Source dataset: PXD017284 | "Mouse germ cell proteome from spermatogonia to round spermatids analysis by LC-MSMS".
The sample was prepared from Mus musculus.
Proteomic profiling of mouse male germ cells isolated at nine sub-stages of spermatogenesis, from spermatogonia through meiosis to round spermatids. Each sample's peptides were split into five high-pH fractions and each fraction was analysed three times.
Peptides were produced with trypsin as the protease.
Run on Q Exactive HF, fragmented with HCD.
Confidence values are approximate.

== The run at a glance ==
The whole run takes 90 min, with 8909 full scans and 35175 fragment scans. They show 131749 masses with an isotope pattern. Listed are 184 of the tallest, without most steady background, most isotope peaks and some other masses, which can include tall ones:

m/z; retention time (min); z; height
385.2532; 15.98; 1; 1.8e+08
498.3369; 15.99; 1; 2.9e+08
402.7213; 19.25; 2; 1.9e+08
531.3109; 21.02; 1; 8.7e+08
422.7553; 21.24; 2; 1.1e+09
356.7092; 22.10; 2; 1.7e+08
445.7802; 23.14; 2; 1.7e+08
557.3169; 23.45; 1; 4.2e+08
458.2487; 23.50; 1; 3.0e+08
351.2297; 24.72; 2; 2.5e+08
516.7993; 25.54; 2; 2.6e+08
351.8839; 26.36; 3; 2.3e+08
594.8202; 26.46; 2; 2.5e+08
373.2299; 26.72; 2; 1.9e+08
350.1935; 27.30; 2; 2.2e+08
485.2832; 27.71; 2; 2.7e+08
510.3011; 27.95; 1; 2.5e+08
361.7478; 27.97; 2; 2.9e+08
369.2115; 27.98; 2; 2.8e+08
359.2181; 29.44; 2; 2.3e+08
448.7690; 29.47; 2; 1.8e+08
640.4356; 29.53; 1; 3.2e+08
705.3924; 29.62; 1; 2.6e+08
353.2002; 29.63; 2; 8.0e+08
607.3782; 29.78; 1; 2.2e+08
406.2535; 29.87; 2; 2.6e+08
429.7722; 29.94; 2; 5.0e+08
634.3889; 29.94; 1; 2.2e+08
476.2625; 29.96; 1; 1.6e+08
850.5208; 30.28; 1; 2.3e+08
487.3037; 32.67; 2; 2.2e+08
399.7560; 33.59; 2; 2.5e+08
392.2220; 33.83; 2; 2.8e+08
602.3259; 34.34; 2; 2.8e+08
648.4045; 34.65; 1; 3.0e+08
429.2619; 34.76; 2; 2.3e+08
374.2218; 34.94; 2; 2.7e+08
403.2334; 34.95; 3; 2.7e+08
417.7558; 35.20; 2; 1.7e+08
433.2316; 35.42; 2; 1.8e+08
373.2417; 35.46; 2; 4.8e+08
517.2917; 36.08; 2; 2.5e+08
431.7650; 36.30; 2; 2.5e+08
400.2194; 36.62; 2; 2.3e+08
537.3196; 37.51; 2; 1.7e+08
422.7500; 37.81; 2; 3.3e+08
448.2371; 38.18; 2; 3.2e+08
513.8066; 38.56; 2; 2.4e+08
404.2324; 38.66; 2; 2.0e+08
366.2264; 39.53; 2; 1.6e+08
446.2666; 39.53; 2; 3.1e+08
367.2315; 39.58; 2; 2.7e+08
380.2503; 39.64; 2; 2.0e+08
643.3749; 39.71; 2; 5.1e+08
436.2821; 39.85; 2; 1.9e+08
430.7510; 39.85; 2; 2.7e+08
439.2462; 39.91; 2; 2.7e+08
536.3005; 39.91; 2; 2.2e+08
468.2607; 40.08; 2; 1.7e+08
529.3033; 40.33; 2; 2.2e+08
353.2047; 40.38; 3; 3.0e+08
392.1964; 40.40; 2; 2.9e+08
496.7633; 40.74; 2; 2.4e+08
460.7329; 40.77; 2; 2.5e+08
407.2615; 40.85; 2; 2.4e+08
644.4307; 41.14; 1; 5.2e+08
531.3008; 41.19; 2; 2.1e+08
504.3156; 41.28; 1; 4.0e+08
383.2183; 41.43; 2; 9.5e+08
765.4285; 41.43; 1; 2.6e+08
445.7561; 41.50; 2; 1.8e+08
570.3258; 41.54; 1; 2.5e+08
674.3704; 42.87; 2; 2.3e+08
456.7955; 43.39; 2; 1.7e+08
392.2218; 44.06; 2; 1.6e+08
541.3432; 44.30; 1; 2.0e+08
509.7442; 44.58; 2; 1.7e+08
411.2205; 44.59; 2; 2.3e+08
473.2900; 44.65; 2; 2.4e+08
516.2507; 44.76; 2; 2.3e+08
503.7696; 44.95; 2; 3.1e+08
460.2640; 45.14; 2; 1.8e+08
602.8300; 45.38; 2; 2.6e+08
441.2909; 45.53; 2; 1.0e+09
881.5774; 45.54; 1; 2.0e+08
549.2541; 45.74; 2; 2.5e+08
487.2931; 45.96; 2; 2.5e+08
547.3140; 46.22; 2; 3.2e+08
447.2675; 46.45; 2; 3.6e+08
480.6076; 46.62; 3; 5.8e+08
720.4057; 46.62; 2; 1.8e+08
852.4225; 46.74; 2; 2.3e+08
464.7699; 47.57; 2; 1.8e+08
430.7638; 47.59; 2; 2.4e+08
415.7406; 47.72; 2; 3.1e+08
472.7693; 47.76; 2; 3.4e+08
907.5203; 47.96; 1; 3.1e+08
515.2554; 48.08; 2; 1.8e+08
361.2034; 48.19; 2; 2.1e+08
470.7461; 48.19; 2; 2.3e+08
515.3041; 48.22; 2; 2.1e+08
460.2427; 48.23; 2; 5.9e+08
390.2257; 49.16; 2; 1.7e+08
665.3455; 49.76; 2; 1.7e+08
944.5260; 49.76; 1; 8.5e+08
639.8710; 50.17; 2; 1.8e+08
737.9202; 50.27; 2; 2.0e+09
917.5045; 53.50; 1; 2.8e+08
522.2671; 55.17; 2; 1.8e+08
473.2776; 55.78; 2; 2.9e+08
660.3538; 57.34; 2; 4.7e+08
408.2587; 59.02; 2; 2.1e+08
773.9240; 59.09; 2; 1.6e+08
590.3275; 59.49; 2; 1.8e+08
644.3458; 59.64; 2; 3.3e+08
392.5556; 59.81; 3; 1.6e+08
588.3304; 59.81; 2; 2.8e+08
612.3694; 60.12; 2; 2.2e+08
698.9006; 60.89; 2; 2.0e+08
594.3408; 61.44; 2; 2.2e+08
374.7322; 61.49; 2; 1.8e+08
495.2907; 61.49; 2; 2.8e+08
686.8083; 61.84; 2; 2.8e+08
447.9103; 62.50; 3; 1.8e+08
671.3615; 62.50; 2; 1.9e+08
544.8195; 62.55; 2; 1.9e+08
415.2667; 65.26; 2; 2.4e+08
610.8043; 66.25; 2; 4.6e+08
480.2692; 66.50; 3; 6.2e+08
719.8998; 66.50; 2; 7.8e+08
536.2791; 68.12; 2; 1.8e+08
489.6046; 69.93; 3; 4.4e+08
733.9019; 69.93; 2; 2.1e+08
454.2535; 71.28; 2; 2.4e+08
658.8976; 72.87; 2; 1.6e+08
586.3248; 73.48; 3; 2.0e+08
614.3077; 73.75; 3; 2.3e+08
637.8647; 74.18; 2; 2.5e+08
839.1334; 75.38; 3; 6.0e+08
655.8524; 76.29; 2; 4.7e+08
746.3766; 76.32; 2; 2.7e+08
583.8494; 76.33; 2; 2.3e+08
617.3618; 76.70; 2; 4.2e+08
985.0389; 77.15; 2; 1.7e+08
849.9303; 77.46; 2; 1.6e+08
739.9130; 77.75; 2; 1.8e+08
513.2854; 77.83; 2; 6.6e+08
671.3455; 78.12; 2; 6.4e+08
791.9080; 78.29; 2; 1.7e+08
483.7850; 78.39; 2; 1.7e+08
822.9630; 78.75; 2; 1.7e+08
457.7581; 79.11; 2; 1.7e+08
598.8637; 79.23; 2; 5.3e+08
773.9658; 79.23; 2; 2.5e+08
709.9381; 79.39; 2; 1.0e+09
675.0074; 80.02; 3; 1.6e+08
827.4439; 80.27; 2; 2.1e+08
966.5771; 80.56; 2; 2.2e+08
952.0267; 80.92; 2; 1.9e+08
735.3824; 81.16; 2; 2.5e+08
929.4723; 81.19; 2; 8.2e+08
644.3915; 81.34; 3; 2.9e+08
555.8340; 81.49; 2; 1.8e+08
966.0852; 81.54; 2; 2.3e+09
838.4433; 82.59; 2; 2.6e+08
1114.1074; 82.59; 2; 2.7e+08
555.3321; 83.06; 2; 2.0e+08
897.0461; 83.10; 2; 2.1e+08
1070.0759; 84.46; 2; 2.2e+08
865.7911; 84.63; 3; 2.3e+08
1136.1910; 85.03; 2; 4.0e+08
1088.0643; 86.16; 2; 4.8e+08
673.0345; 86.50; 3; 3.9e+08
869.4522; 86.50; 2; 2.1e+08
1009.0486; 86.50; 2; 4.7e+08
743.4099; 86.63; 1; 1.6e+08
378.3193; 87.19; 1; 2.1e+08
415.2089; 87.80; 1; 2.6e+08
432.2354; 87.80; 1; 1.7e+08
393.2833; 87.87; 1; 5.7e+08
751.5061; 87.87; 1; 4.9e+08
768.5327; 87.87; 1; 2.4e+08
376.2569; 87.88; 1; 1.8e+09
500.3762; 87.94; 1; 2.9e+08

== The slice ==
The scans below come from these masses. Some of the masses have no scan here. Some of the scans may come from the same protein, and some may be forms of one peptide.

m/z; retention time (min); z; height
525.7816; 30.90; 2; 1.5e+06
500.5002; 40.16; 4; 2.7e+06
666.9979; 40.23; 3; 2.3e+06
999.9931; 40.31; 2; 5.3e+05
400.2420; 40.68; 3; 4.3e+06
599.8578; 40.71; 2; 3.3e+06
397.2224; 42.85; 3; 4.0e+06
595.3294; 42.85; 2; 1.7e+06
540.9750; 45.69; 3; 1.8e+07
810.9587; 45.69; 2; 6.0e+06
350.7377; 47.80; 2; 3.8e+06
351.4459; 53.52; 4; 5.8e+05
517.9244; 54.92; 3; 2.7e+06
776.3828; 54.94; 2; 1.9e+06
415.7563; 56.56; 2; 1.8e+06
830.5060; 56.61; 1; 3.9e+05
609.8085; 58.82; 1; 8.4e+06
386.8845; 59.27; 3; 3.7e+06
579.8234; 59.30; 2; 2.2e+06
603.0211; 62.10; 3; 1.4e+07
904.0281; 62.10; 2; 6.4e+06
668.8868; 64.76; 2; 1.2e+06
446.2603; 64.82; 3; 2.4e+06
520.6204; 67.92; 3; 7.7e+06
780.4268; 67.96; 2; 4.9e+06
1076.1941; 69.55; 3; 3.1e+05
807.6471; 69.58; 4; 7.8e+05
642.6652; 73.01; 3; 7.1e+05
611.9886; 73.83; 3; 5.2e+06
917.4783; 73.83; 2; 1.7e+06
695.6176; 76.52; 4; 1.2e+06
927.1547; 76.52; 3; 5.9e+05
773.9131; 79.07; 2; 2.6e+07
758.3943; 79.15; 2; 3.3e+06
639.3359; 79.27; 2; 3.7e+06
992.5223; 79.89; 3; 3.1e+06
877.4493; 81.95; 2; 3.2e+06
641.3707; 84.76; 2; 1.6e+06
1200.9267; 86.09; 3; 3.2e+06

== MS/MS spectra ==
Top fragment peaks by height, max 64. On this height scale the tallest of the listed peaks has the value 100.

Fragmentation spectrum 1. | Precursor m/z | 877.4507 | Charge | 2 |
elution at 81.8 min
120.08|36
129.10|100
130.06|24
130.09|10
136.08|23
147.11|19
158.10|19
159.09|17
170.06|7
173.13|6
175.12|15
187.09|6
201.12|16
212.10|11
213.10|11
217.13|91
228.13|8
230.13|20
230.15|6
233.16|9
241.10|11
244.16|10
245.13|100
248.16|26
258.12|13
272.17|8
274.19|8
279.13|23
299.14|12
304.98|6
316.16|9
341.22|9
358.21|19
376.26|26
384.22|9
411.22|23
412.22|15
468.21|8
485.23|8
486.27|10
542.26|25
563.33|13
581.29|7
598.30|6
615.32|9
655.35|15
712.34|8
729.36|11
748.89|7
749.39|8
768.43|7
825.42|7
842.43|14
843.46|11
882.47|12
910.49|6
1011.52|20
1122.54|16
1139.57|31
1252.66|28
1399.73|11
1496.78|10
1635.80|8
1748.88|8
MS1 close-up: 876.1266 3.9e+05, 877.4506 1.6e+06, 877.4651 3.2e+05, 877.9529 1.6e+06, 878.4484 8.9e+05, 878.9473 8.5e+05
Peak identities: {"120.08": "imm(F)", "129.10": "y1-18", "130.09": "y1-17", "136.08": "imm(Y)", "147.11": "y1", "159.09": "imm(W)", "230.13": "a2", "230.15": "y2-18", "248.16": "y2", "258.12": "b2", "316.16": "int APF", "341.22": "int NLL", "358.21": "int PFI", "411.22": "y3", "486.27": "int PFIQ", "542.26": "y4", "615.32": "b5", "655.35": "y5", "748.89": "y12^2", "749.39": "y12^2 isotope", "768.43": "y6", "882.47": "y7", "1011.52": "y8", "1122.54": "y9-17", "1139.57": "y9", "1252.66": "y10", "1399.73": "y11", "1496.78": "y12"}
ID: WAPFIQENLLMYTK
Confidence: almost certain, 99%
From: Sphingomyelin phosphodiesterase 4 (Smpd4, Q6ZPR5)

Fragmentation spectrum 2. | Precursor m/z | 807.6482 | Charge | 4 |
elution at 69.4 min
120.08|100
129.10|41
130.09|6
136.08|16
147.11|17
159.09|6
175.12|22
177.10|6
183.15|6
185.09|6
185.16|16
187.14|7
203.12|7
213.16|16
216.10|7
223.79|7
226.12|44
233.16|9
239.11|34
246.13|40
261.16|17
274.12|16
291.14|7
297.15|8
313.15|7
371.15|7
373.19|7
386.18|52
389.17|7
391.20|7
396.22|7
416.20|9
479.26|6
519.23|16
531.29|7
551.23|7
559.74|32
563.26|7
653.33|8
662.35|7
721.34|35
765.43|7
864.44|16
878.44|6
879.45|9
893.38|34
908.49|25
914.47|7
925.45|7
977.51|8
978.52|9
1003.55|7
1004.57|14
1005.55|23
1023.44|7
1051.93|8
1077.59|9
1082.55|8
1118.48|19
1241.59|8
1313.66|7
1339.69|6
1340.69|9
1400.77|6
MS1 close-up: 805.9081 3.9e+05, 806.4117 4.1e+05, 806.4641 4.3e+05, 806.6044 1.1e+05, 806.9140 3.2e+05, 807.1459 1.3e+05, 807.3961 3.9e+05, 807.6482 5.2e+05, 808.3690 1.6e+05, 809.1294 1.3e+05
Peak identities: {"120.08": "imm(F)", "129.10": "y1-18", "130.09": "y1-17", "147.11": "y1", "239.11": "b2", "297.15": "int PQA", "313.15": "int SPQ", "386.18": "b3", "479.26": "int PLGPN", "531.29": "y5", "551.23": "y10-17^2", "559.74": "y10^2", "653.33": "b6", "864.44": "b8", "893.38": "y8", "1118.48": "y10"}
ID: THFPLGPNPFVEKPQAFISPQSC[Carbamidomethyl]DAQGQK picked at isotope +2
Confidence: highly likely, 90%
From: Calpain-7 (Capn7, Q9R1S8)

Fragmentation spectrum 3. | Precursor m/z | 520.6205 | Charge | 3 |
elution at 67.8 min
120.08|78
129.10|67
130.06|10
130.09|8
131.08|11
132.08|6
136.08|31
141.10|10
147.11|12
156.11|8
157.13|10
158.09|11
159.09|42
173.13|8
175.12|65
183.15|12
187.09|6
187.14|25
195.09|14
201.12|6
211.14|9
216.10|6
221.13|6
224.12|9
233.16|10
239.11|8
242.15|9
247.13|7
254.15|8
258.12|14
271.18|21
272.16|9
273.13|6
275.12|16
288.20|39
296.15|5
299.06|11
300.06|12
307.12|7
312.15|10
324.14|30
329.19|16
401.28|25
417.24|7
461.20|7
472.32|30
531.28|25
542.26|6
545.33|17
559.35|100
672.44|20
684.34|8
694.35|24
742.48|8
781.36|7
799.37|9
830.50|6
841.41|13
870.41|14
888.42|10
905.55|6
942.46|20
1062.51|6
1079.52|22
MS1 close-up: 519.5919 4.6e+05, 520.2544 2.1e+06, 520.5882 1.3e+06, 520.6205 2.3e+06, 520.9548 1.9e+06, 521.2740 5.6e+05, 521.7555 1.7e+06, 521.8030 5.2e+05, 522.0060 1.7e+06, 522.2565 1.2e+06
Peak identities: {"120.08": "imm(F)", "158.09": "y1-17", "175.12": "y1", "233.16": "a2", "254.15": "int SAL-18", "271.18": "y2-17", "272.16": "int SAL", "288.20": "y2", "401.28": "y3", "472.32": "y4", "559.35": "y5", "672.44": "y6", "799.37": "b8-18", "830.50": "y8", "870.41": "b9-18", "888.42": "b9"}
ID: LFGHSSTSALSAILR
Confidence: almost certain, 99%
From: E3 ubiquitin-protein ligase HUWE1 (Huwe1, Q7TMY8)

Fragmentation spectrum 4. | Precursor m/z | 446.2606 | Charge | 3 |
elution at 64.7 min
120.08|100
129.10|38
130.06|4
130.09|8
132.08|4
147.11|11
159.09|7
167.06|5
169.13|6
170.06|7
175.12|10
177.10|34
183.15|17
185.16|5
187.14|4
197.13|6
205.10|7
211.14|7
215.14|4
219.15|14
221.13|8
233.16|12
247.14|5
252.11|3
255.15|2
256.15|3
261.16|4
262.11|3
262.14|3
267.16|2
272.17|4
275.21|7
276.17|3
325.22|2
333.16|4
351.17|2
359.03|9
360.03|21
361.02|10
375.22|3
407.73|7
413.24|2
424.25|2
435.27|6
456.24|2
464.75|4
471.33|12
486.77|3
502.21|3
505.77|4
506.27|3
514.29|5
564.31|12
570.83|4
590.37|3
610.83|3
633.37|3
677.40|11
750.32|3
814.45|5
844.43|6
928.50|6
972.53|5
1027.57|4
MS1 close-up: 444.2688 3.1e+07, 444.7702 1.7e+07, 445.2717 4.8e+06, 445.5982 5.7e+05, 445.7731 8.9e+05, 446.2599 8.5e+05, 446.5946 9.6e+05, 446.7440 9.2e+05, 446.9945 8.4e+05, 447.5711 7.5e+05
Peak identities: {"120.08": "imm(F)", "169.13": "a2", "175.12": "y1", "197.13": "b2", "351.17": "int VNH", "407.73": "y6^2", "413.24": "y10^3", "424.25": "int PIVN", "435.27": "y3", "456.24": "y7-17^2", "464.75": "y7^2", "505.77": "y8-17^2", "514.29": "y8^2", "564.31": "y4", "570.83": "y9^2", "677.40": "y5", "814.45": "y6", "928.50": "y7", "1027.57": "y8"}
ID: VPIVNHLEFLR
Confidence: almost certain, 99%
From: E3 ubiquitin-protein ligase HUWE1 (Huwe1, Q7TMY8)

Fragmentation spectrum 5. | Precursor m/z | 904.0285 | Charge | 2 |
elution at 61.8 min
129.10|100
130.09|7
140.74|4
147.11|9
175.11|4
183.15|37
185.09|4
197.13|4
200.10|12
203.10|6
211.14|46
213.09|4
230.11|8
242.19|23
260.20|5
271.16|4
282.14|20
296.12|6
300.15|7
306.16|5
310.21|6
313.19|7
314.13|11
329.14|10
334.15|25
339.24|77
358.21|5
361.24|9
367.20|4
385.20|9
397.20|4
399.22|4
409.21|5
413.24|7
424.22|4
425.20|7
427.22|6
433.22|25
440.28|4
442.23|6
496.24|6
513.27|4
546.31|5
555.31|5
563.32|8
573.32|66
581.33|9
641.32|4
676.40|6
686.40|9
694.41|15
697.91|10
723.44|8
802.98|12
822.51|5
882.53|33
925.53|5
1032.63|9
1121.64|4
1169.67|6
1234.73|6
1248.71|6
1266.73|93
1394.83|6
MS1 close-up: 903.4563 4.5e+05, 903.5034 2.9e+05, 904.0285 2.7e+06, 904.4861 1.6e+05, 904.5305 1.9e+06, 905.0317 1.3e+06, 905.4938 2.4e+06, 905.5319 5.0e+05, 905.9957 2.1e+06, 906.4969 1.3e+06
Peak identities: {"129.10": "y1-18", "130.09": "y1-17", "147.11": "y1", "175.11": "a2", "185.09": "b2-18", "203.10": "b2", "242.19": "y2-18", "260.20": "y2", "282.14": "b3-18", "296.12": "int PDT-18", "300.15": "b3", "310.21": "int LPV", "313.19": "int KPS", "314.13": "int PDT", "339.24": "int PLK", "361.24": "y3", "413.24": "b4", "427.22": "int IPDT", "440.28": "int TPLK", "555.31": "y5-18", "573.32": "y5", "581.33": "int PSSLPV", "686.40": "y6", "697.91": "y13^2", "802.98": "y15^2", "882.53": "y8", "925.53": "b9", "1121.64": "b11", "1169.67": "y11", "1234.73": "b12", "1248.71": "y12-18", "1266.73": "y12", "1394.83": "y13"}
ID: TTPLKPSSLPVIPDTIK
Confidence: almost certain, 99%
From: E3 ubiquitin-protein ligase HUWE1 (Huwe1, Q7TMY8)

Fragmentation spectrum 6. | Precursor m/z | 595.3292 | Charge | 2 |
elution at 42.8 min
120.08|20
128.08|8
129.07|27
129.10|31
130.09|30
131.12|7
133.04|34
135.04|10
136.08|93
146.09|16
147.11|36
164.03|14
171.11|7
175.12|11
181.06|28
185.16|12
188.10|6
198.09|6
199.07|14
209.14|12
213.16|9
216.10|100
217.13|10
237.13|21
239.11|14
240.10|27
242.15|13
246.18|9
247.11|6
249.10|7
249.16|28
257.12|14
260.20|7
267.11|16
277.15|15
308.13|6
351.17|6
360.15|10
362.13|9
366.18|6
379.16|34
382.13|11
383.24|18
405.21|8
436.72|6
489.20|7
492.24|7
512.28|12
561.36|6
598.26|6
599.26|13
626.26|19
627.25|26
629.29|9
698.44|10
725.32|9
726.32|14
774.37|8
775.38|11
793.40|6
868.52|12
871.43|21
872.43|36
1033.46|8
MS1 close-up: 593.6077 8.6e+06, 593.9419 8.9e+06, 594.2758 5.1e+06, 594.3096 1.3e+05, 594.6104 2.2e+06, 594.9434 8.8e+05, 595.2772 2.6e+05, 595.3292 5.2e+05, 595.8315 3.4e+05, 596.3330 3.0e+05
Peak identities: {"129.10": "y1-18", "130.09": "y1-17", "136.08": "imm(Y)", "147.11": "y1", "260.20": "y2", "308.13": "int SYG", "351.17": "a4", "379.16": "b4", "492.24": "b5", "561.36": "y5", "868.52": "y8"}
ID: ASYGLHTSLLK
Confidence: almost certain, 99%
From: Sphingomyelin phosphodiesterase 4 (Smpd4, Q6ZPR5)

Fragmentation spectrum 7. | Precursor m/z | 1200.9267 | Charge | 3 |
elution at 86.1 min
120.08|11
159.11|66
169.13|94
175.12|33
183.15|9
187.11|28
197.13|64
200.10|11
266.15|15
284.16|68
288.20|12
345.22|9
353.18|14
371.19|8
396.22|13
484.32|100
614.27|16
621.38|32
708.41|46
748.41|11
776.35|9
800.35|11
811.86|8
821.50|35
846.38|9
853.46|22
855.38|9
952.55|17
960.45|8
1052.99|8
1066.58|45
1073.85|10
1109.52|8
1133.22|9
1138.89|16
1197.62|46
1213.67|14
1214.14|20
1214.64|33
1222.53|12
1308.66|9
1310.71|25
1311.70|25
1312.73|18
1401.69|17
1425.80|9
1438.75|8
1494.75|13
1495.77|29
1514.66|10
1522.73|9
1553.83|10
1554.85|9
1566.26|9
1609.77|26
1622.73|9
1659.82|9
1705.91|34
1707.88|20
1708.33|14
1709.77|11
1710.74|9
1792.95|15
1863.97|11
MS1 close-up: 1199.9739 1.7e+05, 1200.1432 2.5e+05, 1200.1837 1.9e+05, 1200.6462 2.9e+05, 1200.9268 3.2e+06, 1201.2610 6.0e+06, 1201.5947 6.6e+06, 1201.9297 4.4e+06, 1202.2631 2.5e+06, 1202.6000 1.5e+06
Peak identities: {"159.11": "a2", "169.13": "int VP-28", "175.12": "y1", "187.11": "b2", "197.13": "int VP", "266.15": "b3-18", "284.16": "b3", "288.20": "y2", "371.19": "int PVSS", "396.22": "int PLGQ", "484.32": "y4", "621.38": "y5", "708.41": "y6", "821.50": "y7", "853.46": "y15^2", "952.55": "y8", "1066.58": "y9", "1138.89": "y33^3", "1197.62": "y10", "1214.14": "y22^2", "1214.64": "y22^2 isotope", "1310.71": "y11", "1311.70": "y11 isotope", "1438.75": "y12", "1495.77": "y13", "1522.73": "y29^2", "1566.26": "y30^2", "1609.77": "y31^2", "1705.91": "y15", "1792.95": "y16", "1863.97": "y17"}
ID: SVPVSSGGEGETSPHSLEASPLGQLMNMLSHPVIR
Confidence: almost certain, 99%
From: E3 ubiquitin-protein ligase HUWE1 (Huwe1, Q7TMY8)

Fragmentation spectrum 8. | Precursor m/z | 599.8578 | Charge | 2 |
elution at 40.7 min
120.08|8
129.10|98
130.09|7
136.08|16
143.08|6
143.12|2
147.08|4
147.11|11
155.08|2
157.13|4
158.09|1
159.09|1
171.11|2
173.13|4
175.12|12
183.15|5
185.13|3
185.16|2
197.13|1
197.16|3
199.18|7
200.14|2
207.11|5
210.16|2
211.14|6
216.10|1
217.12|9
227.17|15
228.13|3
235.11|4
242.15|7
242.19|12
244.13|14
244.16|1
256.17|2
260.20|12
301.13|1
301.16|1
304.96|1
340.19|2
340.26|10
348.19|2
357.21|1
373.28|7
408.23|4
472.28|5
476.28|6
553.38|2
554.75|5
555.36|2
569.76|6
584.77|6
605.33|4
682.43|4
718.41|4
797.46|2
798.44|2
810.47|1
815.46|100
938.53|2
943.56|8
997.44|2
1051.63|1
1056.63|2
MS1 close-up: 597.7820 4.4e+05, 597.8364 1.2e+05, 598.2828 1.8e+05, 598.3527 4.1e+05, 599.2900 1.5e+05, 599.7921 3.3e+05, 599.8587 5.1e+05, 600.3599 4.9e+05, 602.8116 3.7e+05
Peak identities: {"143.08": "b2", "158.09": "y1-17", "175.12": "y1", "256.17": "b3", "340.19": "int PLE", "408.23": "y7^2", "472.28": "y8^2", "476.28": "y4", "605.33": "y5", "718.41": "y6", "797.46": "y7-18", "798.44": "y7-17", "815.46": "y7", "943.56": "y8", "1056.63": "y9"}
ID: AALKPLETLSR
Confidence: almost certain, 99%
From: E3 ubiquitin-protein ligase HUWE1 (Huwe1, Q7TMY8)

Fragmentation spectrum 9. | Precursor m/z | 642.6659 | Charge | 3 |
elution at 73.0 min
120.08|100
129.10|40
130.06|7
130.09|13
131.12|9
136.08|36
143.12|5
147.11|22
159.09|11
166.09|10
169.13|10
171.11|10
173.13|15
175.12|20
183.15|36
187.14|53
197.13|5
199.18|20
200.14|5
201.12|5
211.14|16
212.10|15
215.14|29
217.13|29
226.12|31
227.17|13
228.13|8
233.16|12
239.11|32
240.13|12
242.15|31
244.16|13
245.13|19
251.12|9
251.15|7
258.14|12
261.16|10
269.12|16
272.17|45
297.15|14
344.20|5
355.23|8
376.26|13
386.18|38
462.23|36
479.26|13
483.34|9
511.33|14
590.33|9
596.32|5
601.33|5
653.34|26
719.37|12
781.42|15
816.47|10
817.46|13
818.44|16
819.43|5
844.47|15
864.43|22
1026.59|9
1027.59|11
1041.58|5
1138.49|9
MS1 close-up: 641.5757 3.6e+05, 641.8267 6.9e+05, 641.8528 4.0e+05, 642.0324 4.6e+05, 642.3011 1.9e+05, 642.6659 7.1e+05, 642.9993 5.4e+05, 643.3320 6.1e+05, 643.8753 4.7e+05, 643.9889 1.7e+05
Peak identities: {"120.08": "imm(F)", "166.09": "y1", "239.11": "b2", "269.12": "int GPN", "297.15": "int PQA", "344.20": "int PFV", "386.18": "b3", "462.23": "y4", "479.26": "int PLGPN", "590.33": "y5", "596.32": "b5", "601.33": "int PFVEK", "653.34": "b6", "719.37": "y6", "781.42": "b14^2", "818.44": "y7", "864.43": "b8"}
ID: THFPLGPNPFVEKPQAF
Confidence: almost certain, 99%
From: Calpain-7 (Capn7, Q9R1S8)

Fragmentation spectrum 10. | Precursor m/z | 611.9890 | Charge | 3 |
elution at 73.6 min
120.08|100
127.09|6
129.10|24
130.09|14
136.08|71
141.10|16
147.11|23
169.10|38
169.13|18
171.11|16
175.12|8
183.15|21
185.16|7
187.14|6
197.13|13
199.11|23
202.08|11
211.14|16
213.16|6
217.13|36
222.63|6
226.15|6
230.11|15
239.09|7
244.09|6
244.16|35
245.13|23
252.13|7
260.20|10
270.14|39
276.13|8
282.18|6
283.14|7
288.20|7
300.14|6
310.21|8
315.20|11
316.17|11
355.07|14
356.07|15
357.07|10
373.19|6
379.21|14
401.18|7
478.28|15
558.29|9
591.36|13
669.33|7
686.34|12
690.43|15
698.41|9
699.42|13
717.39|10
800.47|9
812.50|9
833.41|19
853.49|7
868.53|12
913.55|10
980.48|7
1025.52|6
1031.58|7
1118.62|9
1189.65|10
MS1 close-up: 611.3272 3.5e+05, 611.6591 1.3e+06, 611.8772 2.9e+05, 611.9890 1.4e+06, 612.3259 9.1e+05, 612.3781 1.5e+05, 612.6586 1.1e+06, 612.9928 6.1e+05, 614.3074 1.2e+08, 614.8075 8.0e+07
Relative to scan 6, the neutral mass is about 644.30 Da heavier. Recurring here: that scan's y1, y2 and y8.
Peak identities: {"120.08": "imm(F)", "129.10": "y1-18", "130.09": "y1-17", "136.08": "imm(Y)", "147.11": "y1", "171.11": "a2", "187.14": "y3^2", "199.11": "b2", "252.13": "b3-18", "260.20": "y2", "270.14": "b3", "300.14": "int PAM", "316.17": "int PFA", "373.19": "a4", "401.18": "b4", "698.41": "y6", "717.39": "y13^2", "868.53": "y8", "1031.58": "y9", "1118.62": "y10", "1189.65": "y11"}
ID: TPAMPFASYGLHTSLLK
Confidence: almost certain, 99%
From: Sphingomyelin phosphodiesterase 4 (Smpd4, Q6ZPR5)
Further peaks fit a co-eluting peptide: LQHVLVYFFQNEAPK [z=3] - y2 244.16, y3 315.20, b3 379.21, b4 478.28, y5 558.29, b5 591.36, y6 686.34, b6 690.43, y7 833.41, b7 853.49, y8 980.48

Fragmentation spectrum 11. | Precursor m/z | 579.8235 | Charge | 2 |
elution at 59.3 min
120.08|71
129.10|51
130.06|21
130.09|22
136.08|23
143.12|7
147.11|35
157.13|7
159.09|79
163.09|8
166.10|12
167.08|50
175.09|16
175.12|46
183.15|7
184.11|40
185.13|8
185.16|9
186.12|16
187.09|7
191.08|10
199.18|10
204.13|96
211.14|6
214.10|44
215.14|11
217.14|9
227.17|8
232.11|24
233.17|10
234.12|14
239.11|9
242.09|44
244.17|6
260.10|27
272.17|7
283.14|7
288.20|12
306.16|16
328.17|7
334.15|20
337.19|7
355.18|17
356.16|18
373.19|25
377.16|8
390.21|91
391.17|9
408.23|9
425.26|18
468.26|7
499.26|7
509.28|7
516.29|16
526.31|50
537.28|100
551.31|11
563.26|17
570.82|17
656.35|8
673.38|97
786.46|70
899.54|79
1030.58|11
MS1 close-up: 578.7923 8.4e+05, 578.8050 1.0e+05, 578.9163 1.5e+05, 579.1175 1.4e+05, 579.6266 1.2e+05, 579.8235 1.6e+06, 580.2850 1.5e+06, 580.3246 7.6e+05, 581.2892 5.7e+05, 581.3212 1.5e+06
Peak identities: {"120.08": "imm(F)", "175.12": "y1", "199.18": "int LL-28", "227.17": "int LL", "232.11": "a2", "239.11": "int TH", "242.09": "b2-18", "260.10": "b2", "288.20": "y2", "337.19": "y5^2", "355.18": "b3-18", "356.16": "b3-17", "373.19": "b3", "408.23": "y3-17", "425.26": "y3", "468.26": "b4-18", "499.26": "int LFTH", "509.28": "y4-17", "526.31": "y4", "570.82": "precursor-18^2", "656.35": "y5-17", "673.38": "y5", "786.46": "y6", "899.54": "y7", "1030.58": "y8"}
ID: QMLLFTHIR
Confidence: almost certain, 99%
From: E3 ubiquitin-protein ligase HUWE1 (Huwe1, Q7TMY8)

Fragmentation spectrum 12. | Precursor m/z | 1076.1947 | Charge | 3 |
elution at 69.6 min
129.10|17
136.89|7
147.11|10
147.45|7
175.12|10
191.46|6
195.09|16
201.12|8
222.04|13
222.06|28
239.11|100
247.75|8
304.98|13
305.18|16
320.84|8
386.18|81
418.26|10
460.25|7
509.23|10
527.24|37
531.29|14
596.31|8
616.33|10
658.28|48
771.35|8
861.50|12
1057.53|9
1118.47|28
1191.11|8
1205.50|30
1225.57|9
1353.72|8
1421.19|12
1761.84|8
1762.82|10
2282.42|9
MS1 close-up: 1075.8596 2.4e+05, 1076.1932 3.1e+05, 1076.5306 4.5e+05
Peak identities: {"129.10": "y1-18", "147.11": "y1", "201.12": "int IS", "239.11": "b2", "386.18": "b3", "460.25": "y4", "531.29": "y5", "596.31": "b5", "1118.47": "y10", "1205.50": "y11", "1761.84": "y16"}
ID: THFPLGPNPFVEKPQAFISPQSC[Carbamidomethyl]DAQGQK picked at isotope +1
Confidence: highly likely, 90%
From: Calpain-7 (Capn7, Q9R1S8)

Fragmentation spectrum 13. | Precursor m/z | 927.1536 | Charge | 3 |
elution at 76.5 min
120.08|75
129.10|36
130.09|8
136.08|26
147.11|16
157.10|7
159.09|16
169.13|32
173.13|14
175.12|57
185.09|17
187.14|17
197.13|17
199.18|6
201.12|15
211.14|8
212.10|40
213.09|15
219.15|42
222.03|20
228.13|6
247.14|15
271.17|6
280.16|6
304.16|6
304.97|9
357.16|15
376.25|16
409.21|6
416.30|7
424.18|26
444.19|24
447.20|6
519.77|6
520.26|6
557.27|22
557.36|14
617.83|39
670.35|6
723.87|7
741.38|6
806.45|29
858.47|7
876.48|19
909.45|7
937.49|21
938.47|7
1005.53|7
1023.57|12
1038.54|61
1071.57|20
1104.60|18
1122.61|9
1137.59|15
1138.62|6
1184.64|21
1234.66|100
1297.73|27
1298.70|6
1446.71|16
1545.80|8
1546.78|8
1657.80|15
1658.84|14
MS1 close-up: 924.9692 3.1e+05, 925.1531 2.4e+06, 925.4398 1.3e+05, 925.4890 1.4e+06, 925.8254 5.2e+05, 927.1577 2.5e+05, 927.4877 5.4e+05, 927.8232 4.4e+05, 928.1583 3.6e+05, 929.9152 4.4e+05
Peak identities: {"120.08": "imm(F)", "169.13": "int VP-28", "173.13": "int TV-28", "175.12": "y1", "185.09": "int PD-28", "197.13": "int VP", "201.12": "int TV", "212.10": "int PN", "213.09": "int PD", "219.15": "a2", "247.14": "b2", "304.16": "b3", "409.21": "int VAHT", "416.30": "y3", "424.18": "int PNPD", "519.77": "y8^2", "617.83": "y10^2", "723.87": "y12^2", "806.45": "y6", "937.49": "y7", "1005.53": "b10-18", "1023.57": "b10", "1038.54": "y8", "1104.60": "b11-18", "1122.61": "b11", "1137.59": "y9", "1234.66": "y10", "1446.71": "y12", "1545.80": "b15", "1657.80": "y14"}
ID: VFGPTIVAHTVPNPDPVTMFQDIKR
Confidence: almost certain, 99%
From: Rac GTPase-activating protein 1 (Racgap1, Q9WVM1)

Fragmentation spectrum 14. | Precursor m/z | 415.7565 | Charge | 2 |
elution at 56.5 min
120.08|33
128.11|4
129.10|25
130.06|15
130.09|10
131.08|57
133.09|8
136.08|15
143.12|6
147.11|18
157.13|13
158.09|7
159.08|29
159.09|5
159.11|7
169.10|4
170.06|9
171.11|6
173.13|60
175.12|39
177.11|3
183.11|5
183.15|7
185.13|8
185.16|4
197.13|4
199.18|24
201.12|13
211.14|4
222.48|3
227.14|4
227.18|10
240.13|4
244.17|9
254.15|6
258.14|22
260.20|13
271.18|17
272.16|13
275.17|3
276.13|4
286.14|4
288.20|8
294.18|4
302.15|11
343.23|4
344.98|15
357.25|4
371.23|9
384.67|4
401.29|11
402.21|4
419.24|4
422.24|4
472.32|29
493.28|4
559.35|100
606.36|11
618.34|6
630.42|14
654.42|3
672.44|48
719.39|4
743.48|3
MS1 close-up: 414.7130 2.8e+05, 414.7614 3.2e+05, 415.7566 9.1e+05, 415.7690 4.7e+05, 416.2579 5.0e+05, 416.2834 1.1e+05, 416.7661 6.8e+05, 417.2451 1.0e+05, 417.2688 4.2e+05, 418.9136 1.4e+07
Against scan 3, the neutral mass is about 729.34 Da lighter. Shared peaks include that scan's y1, y2, y3, y4, y5 and y6. Shifted by that mass: scan 3's b9 to 159.08 (b2 here).
Peak identities: {"131.08": "a2", "157.13": "int AL-28", "158.09": "y1-17", "159.08": "b2", "173.13": "int LS-28", "175.12": "y1", "183.11": "int LS-18", "185.13": "int AL", "199.18": "int IL-28", "201.12": "int LS", "227.18": "int IL", "244.17": "a3", "254.15": "b3-18", "271.18": "y2-17", "272.16": "b3", "288.20": "y2", "401.29": "y3", "472.32": "y4", "559.35": "y5", "654.42": "y6-18", "672.44": "y6", "743.48": "y7"}
ID: SALSAILR
Confidence: almost certain, 99%
From: E3 ubiquitin-protein ligase HUWE1 (Huwe1, Q7TMY8)

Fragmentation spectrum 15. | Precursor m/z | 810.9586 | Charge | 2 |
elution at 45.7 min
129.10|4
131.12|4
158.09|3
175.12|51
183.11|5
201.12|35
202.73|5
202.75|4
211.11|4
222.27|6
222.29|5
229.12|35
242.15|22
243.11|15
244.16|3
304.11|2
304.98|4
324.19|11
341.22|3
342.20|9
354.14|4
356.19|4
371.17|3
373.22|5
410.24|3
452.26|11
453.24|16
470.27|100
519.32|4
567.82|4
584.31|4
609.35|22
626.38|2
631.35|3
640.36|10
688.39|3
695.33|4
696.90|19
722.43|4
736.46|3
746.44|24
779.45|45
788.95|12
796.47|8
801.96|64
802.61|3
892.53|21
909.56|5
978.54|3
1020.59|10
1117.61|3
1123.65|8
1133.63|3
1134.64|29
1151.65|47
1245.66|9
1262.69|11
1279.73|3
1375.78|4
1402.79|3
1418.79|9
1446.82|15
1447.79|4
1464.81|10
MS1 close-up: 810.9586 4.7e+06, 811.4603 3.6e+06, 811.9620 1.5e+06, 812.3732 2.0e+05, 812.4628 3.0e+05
Peak identities: {"158.09": "y1-17", "175.12": "y1", "201.12": "a2", "211.11": "b2-18", "229.12": "b2", "242.15": "int LQ", "243.11": "int QN", "324.19": "b3-18", "341.22": "int VLQ", "342.20": "b3", "356.19": "y3-17", "371.17": "int QNQ", "373.22": "y3", "452.26": "b4-18", "453.24": "b4-17", "470.27": "b4", "519.32": "y9^2", "567.82": "b10-17^2", "584.31": "b5", "609.35": "y5-17", "626.38": "y5", "631.35": "y11-18^2", "640.36": "y11^2", "688.39": "y12-17^2", "695.33": "b6-17", "696.90": "y12^2", "722.43": "y6-17", "746.44": "y13^2", "779.45": "y7-17", "796.47": "y7", "801.96": "precursor-18^2", "892.53": "y8-17", "909.56": "y8", "978.54": "b9-17", "1020.59": "y9-17", "1123.65": "a10", "1133.63": "b10-18", "1134.64": "b10-17", "1151.65": "b10", "1262.69": "y11-17", "1279.73": "y11", "1375.78": "y12-17", "1446.82": "b13"}
ID: EVLQNQLGIRPPTR
Confidence: almost certain, 99%
From: E3 ubiquitin-protein ligase HUWE1 (Huwe1, Q7TMY8)

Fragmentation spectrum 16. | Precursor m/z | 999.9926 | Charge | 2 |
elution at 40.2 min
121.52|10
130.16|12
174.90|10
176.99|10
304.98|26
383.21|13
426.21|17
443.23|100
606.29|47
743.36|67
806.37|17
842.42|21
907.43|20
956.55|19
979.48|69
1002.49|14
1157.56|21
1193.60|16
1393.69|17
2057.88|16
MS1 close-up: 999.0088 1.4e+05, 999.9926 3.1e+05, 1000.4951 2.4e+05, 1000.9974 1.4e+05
Peak identities: {"426.21": "y4-17", "443.23": "y4", "606.29": "y5", "743.36": "y6", "806.37": "b8", "842.42": "y7", "907.43": "b9", "979.48": "y8", "1002.49": "b10-18", "1157.56": "b11", "1193.60": "y10", "1393.69": "b13"}
ID: [Gln->pyro-Glu]-QLTANTGHTIHVHYPGNR
Confidence: highly likely, 90%
From: E3 ubiquitin-protein ligase HUWE1 (Huwe1, Q7TMY8)

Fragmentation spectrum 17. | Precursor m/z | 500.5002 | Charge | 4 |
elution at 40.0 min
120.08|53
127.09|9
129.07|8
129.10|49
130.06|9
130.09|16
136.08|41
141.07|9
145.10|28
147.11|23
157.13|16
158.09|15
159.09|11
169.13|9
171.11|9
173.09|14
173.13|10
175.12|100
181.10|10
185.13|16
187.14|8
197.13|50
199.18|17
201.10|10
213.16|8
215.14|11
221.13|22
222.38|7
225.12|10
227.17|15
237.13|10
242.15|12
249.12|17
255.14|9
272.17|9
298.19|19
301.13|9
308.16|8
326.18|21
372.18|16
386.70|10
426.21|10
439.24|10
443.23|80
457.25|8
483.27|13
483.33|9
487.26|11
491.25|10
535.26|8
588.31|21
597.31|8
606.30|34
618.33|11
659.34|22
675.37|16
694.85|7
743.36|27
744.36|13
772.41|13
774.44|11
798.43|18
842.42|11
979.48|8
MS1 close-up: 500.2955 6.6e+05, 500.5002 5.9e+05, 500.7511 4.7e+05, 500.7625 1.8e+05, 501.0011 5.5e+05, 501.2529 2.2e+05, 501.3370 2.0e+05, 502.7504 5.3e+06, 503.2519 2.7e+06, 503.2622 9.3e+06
The same neutral mass as scan 16, in a different charge state and at about the same time. Recurring here: that scan's y4, y5, y6, y7 and y8.
Peak identities: {"136.08": "imm(Y)", "158.09": "y1-17", "175.12": "y1", "197.13": "a2", "225.12": "b2", "308.16": "b3-18", "372.18": "y6^2", "426.21": "y4-17", "443.23": "y4", "588.31": "y10-18^2", "597.31": "y10^2", "606.30": "y5", "743.36": "y6", "842.42": "y7", "979.48": "y8"}
ID: [Gln->pyro-Glu]-QLTANTGHTIHVHYPGNR
Confidence: highly likely, 90%
From: E3 ubiquitin-protein ligase HUWE1 (Huwe1, Q7TMY8)

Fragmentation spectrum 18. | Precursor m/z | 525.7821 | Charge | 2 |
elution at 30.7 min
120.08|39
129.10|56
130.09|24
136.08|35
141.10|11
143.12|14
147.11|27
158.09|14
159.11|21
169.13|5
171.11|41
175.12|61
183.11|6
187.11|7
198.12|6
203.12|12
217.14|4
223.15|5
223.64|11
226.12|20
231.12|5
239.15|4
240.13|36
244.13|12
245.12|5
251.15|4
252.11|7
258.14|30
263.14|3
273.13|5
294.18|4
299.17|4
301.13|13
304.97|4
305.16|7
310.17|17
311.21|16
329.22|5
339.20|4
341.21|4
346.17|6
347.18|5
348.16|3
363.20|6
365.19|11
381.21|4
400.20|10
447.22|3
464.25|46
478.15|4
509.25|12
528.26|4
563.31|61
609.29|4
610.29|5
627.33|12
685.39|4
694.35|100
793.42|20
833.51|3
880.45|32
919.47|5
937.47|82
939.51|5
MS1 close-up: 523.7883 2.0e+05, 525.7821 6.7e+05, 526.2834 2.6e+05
Peak identities: {"143.12": "a2", "158.09": "y1-17", "159.11": "int SV-28", "171.11": "b2", "175.12": "y1", "187.11": "int SV", "203.12": "int VM-28", "226.12": "int GSV-18", "231.12": "int VM", "240.13": "b3-18", "244.13": "int GSV", "245.12": "y2-17", "258.14": "b3", "339.20": "b4-18", "346.17": "y3-17", "363.20": "y3", "447.22": "y4-17", "464.25": "y4", "563.31": "y5", "694.35": "y6", "793.42": "y7", "880.45": "y8", "937.47": "y9"}
ID: IGSVMVTTSR
Confidence: almost certain, 99%
From: Late secretory pathway protein AVL9 homolog (Avl9, Q80U56)

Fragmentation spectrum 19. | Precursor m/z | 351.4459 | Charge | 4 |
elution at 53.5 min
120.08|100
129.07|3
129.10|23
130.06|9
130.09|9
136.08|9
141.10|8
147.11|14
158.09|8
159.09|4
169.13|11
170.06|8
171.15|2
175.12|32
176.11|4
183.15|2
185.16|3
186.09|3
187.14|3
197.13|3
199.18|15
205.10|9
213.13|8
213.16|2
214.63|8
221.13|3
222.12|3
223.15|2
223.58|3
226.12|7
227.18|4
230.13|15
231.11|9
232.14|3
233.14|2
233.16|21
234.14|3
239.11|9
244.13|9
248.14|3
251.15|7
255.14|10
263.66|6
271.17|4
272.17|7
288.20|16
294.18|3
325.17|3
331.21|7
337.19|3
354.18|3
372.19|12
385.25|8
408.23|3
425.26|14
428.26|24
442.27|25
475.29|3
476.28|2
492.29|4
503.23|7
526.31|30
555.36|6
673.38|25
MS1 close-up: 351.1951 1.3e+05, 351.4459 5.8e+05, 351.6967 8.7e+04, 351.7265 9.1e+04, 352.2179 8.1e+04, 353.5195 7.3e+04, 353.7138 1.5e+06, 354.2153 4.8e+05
Peak identities: {"120.08": "imm(F)", "158.09": "y1-17", "175.12": "y1", "176.11": "y4^3", "199.18": "int LL-28", "213.13": "y3^2", "223.15": "int HI-28", "226.12": "b2-18", "227.18": "int LL", "239.11": "int TH", "244.13": "b2", "251.15": "int HI", "255.14": "y4-17^2", "263.66": "y4^2", "271.17": "y2-17", "288.20": "y2", "337.19": "y5^2", "354.18": "b3-18", "372.19": "b3", "408.23": "y3-17", "425.26": "y3", "475.29": "int LLFT", "503.23": "b4", "526.31": "y4", "673.38": "y5"}
ID: DKQMLLFTHIR picked at isotope +1
Confidence: almost certain, 99%
From: E3 ubiquitin-protein ligase HUWE1 (Huwe1, Q7TMY8)

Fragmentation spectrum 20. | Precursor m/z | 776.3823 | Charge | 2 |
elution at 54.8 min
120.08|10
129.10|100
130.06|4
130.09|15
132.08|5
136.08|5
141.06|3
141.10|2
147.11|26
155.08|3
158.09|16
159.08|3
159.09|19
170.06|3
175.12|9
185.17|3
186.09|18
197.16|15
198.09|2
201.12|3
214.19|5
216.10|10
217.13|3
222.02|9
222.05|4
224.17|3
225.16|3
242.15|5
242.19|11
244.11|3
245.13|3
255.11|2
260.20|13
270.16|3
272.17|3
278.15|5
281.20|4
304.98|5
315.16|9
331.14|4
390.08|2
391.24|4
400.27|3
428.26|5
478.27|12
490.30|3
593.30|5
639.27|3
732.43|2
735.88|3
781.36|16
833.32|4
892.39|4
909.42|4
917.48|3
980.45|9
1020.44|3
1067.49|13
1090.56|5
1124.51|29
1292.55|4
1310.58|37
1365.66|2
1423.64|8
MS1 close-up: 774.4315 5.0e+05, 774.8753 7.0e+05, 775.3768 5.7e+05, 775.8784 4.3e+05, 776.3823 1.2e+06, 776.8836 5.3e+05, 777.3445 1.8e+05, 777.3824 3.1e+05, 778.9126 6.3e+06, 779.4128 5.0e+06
Peak identities: {"129.10": "y1-18", "130.09": "y1-17", "141.06": "int SA-18", "147.11": "y1", "158.09": "int QG-28", "159.08": "int SA", "159.09": "imm(W)", "186.09": "int QG", "198.09": "int GSA-18", "214.19": "a2", "216.10": "int GSA", "217.13": "int ML-28", "224.17": "b2-18", "225.16": "b2-17", "242.19": "b2", "244.11": "int WG", "245.13": "int ML", "260.20": "y2", "331.14": "int WGS", "391.24": "y3", "400.27": "a3", "428.26": "b3", "478.27": "y4", "593.30": "y5", "781.36": "y7", "892.39": "y8-17", "909.42": "y8", "980.45": "y9", "1067.49": "y10", "1124.51": "y11", "1292.55": "b12", "1310.58": "y12", "1423.64": "y13"}
ID: KIWGSAQGMDSMLK
Confidence: almost certain, 99%
From: Chromodomain Y-like protein (Cdyl, Q9WTK2)

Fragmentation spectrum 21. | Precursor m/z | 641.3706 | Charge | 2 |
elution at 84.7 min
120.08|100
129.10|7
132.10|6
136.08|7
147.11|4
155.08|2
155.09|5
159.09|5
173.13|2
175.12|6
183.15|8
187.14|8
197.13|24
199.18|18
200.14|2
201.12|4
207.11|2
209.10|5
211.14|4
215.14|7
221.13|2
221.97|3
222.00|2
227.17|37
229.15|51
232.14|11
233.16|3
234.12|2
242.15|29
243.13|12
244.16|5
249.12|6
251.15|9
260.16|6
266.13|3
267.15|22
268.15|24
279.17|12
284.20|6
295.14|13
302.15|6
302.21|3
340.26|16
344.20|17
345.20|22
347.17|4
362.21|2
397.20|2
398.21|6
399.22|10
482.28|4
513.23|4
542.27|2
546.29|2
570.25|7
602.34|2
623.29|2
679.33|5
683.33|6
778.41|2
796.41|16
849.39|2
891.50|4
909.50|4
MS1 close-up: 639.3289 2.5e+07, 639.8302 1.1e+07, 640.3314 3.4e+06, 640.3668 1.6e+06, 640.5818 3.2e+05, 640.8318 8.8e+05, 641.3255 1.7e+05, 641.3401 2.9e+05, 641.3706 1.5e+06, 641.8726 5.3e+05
Peak identities: {"132.10": "y1", "199.18": "a2", "227.17": "b2", "242.15": "y2-18", "243.13": "y2-17", "260.16": "y2", "284.20": "b3", "778.41": "b9-18", "796.41": "b9", "891.50": "b10-18", "909.50": "b10"}
ID: LLGPSAAADILQL
Confidence: almost certain, 99%
From: E3 ubiquitin-protein ligase HUWE1 (Huwe1, Q7TMY8)

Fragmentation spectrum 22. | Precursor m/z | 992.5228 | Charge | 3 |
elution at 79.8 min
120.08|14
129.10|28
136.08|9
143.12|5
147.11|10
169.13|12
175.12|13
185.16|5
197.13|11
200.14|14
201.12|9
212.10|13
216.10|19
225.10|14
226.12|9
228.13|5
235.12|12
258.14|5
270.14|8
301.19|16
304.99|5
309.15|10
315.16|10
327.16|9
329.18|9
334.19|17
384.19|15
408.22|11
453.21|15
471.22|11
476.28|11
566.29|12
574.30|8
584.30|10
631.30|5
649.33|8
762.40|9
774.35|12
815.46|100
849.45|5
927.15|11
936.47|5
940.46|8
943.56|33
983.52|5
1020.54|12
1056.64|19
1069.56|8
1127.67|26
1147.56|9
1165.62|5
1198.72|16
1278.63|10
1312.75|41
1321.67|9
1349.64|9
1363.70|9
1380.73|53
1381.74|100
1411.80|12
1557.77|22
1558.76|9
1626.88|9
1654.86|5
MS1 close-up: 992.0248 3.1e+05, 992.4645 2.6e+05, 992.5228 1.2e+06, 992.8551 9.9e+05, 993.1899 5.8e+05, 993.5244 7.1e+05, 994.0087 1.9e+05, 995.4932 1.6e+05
Compared with scan 8, this peptide measures about 1776.85 Da heavier. Shared peaks include scan 8's y1, y4, y7, y8 and y9.
Peak identities: {"169.13": "a2", "175.12": "y1", "197.13": "b2", "201.12": "int SL", "212.10": "int PN", "216.10": "int NT", "225.10": "int HS", "235.12": "int PH", "315.16": "int NTV", "334.19": "b3", "453.21": "int HSLD", "476.28": "y4", "574.30": "b11^2", "631.30": "b12-17^2", "649.33": "b6", "762.40": "b7", "774.35": "b15-17^2", "815.46": "y7", "849.45": "b8", "927.15": "y26^3", "936.47": "b9", "943.56": "y8", "1020.54": "y19^2", "1056.64": "y9", "1127.67": "y10", "1147.56": "b11", "1198.72": "y11", "1278.63": "b12", "1312.75": "y12", "1321.67": "y25^2", "1349.64": "b13", "1381.74": "y26-17^2", "1411.80": "y13"}
ID: VPHSLDLSSPNMANTVNAALKPLETLSR
Confidence: almost certain, 99%
From: E3 ubiquitin-protein ligase HUWE1 (Huwe1, Q7TMY8)

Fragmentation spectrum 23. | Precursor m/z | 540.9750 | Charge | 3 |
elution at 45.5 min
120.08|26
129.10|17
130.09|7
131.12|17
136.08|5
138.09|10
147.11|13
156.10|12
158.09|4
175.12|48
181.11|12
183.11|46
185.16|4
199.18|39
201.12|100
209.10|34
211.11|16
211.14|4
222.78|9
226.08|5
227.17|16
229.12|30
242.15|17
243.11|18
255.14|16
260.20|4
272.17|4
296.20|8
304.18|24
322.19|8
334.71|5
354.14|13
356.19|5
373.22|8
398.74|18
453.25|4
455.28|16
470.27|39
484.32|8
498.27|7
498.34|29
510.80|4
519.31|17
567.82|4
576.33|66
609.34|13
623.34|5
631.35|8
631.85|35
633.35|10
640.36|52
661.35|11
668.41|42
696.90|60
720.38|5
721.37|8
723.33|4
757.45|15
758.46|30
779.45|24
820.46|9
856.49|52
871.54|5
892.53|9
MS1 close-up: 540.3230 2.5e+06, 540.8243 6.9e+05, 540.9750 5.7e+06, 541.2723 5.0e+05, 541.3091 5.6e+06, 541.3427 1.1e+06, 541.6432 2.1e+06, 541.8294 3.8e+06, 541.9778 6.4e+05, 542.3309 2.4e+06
Same neutral mass as scan 15, in a different charge state and at about the same time. Shared peaks include scan 15's b2, y1, y3, y9^2, y11^2 and y12^2.
Peak identities: {"158.09": "y1-17", "175.12": "y1", "201.12": "a2", "211.11": "b2-18", "229.12": "b2", "242.15": "int LQ", "243.11": "int QN", "356.19": "y3-17", "373.22": "y3", "398.74": "y7^2", "453.25": "y4-17", "455.28": "y8^2", "470.27": "y4", "510.80": "y9-17^2", "519.31": "y9^2", "567.82": "b10-17^2", "576.33": "b10^2", "609.34": "y5-17", "631.35": "y11-18^2", "631.85": "y11-17^2", "640.36": "y11^2", "696.90": "y12^2", "779.45": "y7-17", "892.53": "y8-17"}
ID: EVLQNQLGIRPPTR
Confidence: almost certain, 99%
From: E3 ubiquitin-protein ligase HUWE1 (Huwe1, Q7TMY8)

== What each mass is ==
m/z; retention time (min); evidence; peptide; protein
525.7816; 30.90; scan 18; IGSVMVTTSR; Avl9
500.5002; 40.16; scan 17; [Gln->pyro-Glu]-QLTANTGHTIHVHYPGNR; Huwe1
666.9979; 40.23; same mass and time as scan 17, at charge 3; [Gln->pyro-Glu]-QLTANTGHTIHVHYPGNR; Huwe1
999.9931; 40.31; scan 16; [Gln->pyro-Glu]-QLTANTGHTIHVHYPGNR; Huwe1
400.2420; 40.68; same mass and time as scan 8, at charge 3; AALKPLETLSR; Huwe1
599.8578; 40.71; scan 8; AALKPLETLSR; Huwe1
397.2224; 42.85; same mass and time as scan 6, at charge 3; ASYGLHTSLLK; Smpd4
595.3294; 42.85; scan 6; ASYGLHTSLLK; Smpd4
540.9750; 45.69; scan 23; EVLQNQLGIRPPTR; Huwe1
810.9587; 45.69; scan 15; EVLQNQLGIRPPTR; Huwe1
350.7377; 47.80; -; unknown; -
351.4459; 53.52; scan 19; DKQMLLFTHIR picked at isotope +1; Huwe1
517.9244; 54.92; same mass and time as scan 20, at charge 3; KIWGSAQGMDSMLK; Cdyl
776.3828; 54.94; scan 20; KIWGSAQGMDSMLK; Cdyl
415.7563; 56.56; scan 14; SALSAILR; Huwe1
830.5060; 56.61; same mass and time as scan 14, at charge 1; SALSAILR; Huwe1
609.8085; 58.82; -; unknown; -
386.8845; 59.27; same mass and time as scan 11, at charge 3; QMLLFTHIR; Huwe1
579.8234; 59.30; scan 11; QMLLFTHIR; Huwe1
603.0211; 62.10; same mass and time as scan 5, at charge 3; TTPLKPSSLPVIPDTIK; Huwe1
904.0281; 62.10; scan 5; TTPLKPSSLPVIPDTIK; Huwe1
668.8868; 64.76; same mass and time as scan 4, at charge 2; VPIVNHLEFLR; Huwe1
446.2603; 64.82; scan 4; VPIVNHLEFLR; Huwe1
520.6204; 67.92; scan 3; LFGHSSTSALSAILR; Huwe1
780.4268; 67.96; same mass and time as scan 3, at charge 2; LFGHSSTSALSAILR; Huwe1
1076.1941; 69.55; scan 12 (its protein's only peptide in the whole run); THFPLGPNPFVEKPQAFISPQSC[Carbamidomethyl]DAQGQK picked at isotope +1; Capn7 (rests on one peptide)
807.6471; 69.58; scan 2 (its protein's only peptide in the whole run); THFPLGPNPFVEKPQAFISPQSC[Carbamidomethyl]DAQGQK picked at isotope +2; Capn7 (rests on one peptide)
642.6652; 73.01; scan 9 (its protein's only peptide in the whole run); THFPLGPNPFVEKPQAF; Capn7 (rests on one peptide)
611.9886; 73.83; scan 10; TPAMPFASYGLHTSLLK; Smpd4
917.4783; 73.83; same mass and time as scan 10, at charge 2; TPAMPFASYGLHTSLLK; Smpd4
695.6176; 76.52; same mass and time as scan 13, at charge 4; VFGPTIVAHTVPNPDPVTMFQDIKR; Racgap1
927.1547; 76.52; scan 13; VFGPTIVAHTVPNPDPVTMFQDIKR; Racgap1
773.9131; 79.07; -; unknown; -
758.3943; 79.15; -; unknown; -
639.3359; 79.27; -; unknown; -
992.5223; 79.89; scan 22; VPHSLDLSSPNMANTVNAALKPLETLSR; Huwe1
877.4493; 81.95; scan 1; WAPFIQENLLMYTK; Smpd4
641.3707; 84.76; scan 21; LLGPSAAADILQL; Huwe1
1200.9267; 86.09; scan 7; SVPVSSGGEGETSPHSLEASPLGQLMNMLSHPVIR; Huwe1

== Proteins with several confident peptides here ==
- Scans 1, 6 and 10: 3 peptides of Sphingomyelin phosphodiesterase 4 (Smpd4, Q6ZPR5). These scans cover residues 221-237 and 429-442 of its 823 residues.
- Scans 2, 9 and 12: 2 peptides of Calpain-7 (Capn7, Q9R1S8). These scans cover residues 175-203 of its 813 residues.
- Scans 3, 4, 5, 7, 8, 11, 14, 15, 16, 17, 19, 21, 22 and 23: 12 peptides of E3 ubiquitin-protein ligase HUWE1 (Huwe1, Q7TMY8). These scans cover residues 252-262, 1927-1943, 2228-2255, 2552-2569, 2580-2592, 2672-2682, 2983-2996, 3112-3126 and 3411-3445 of its 4377 residues.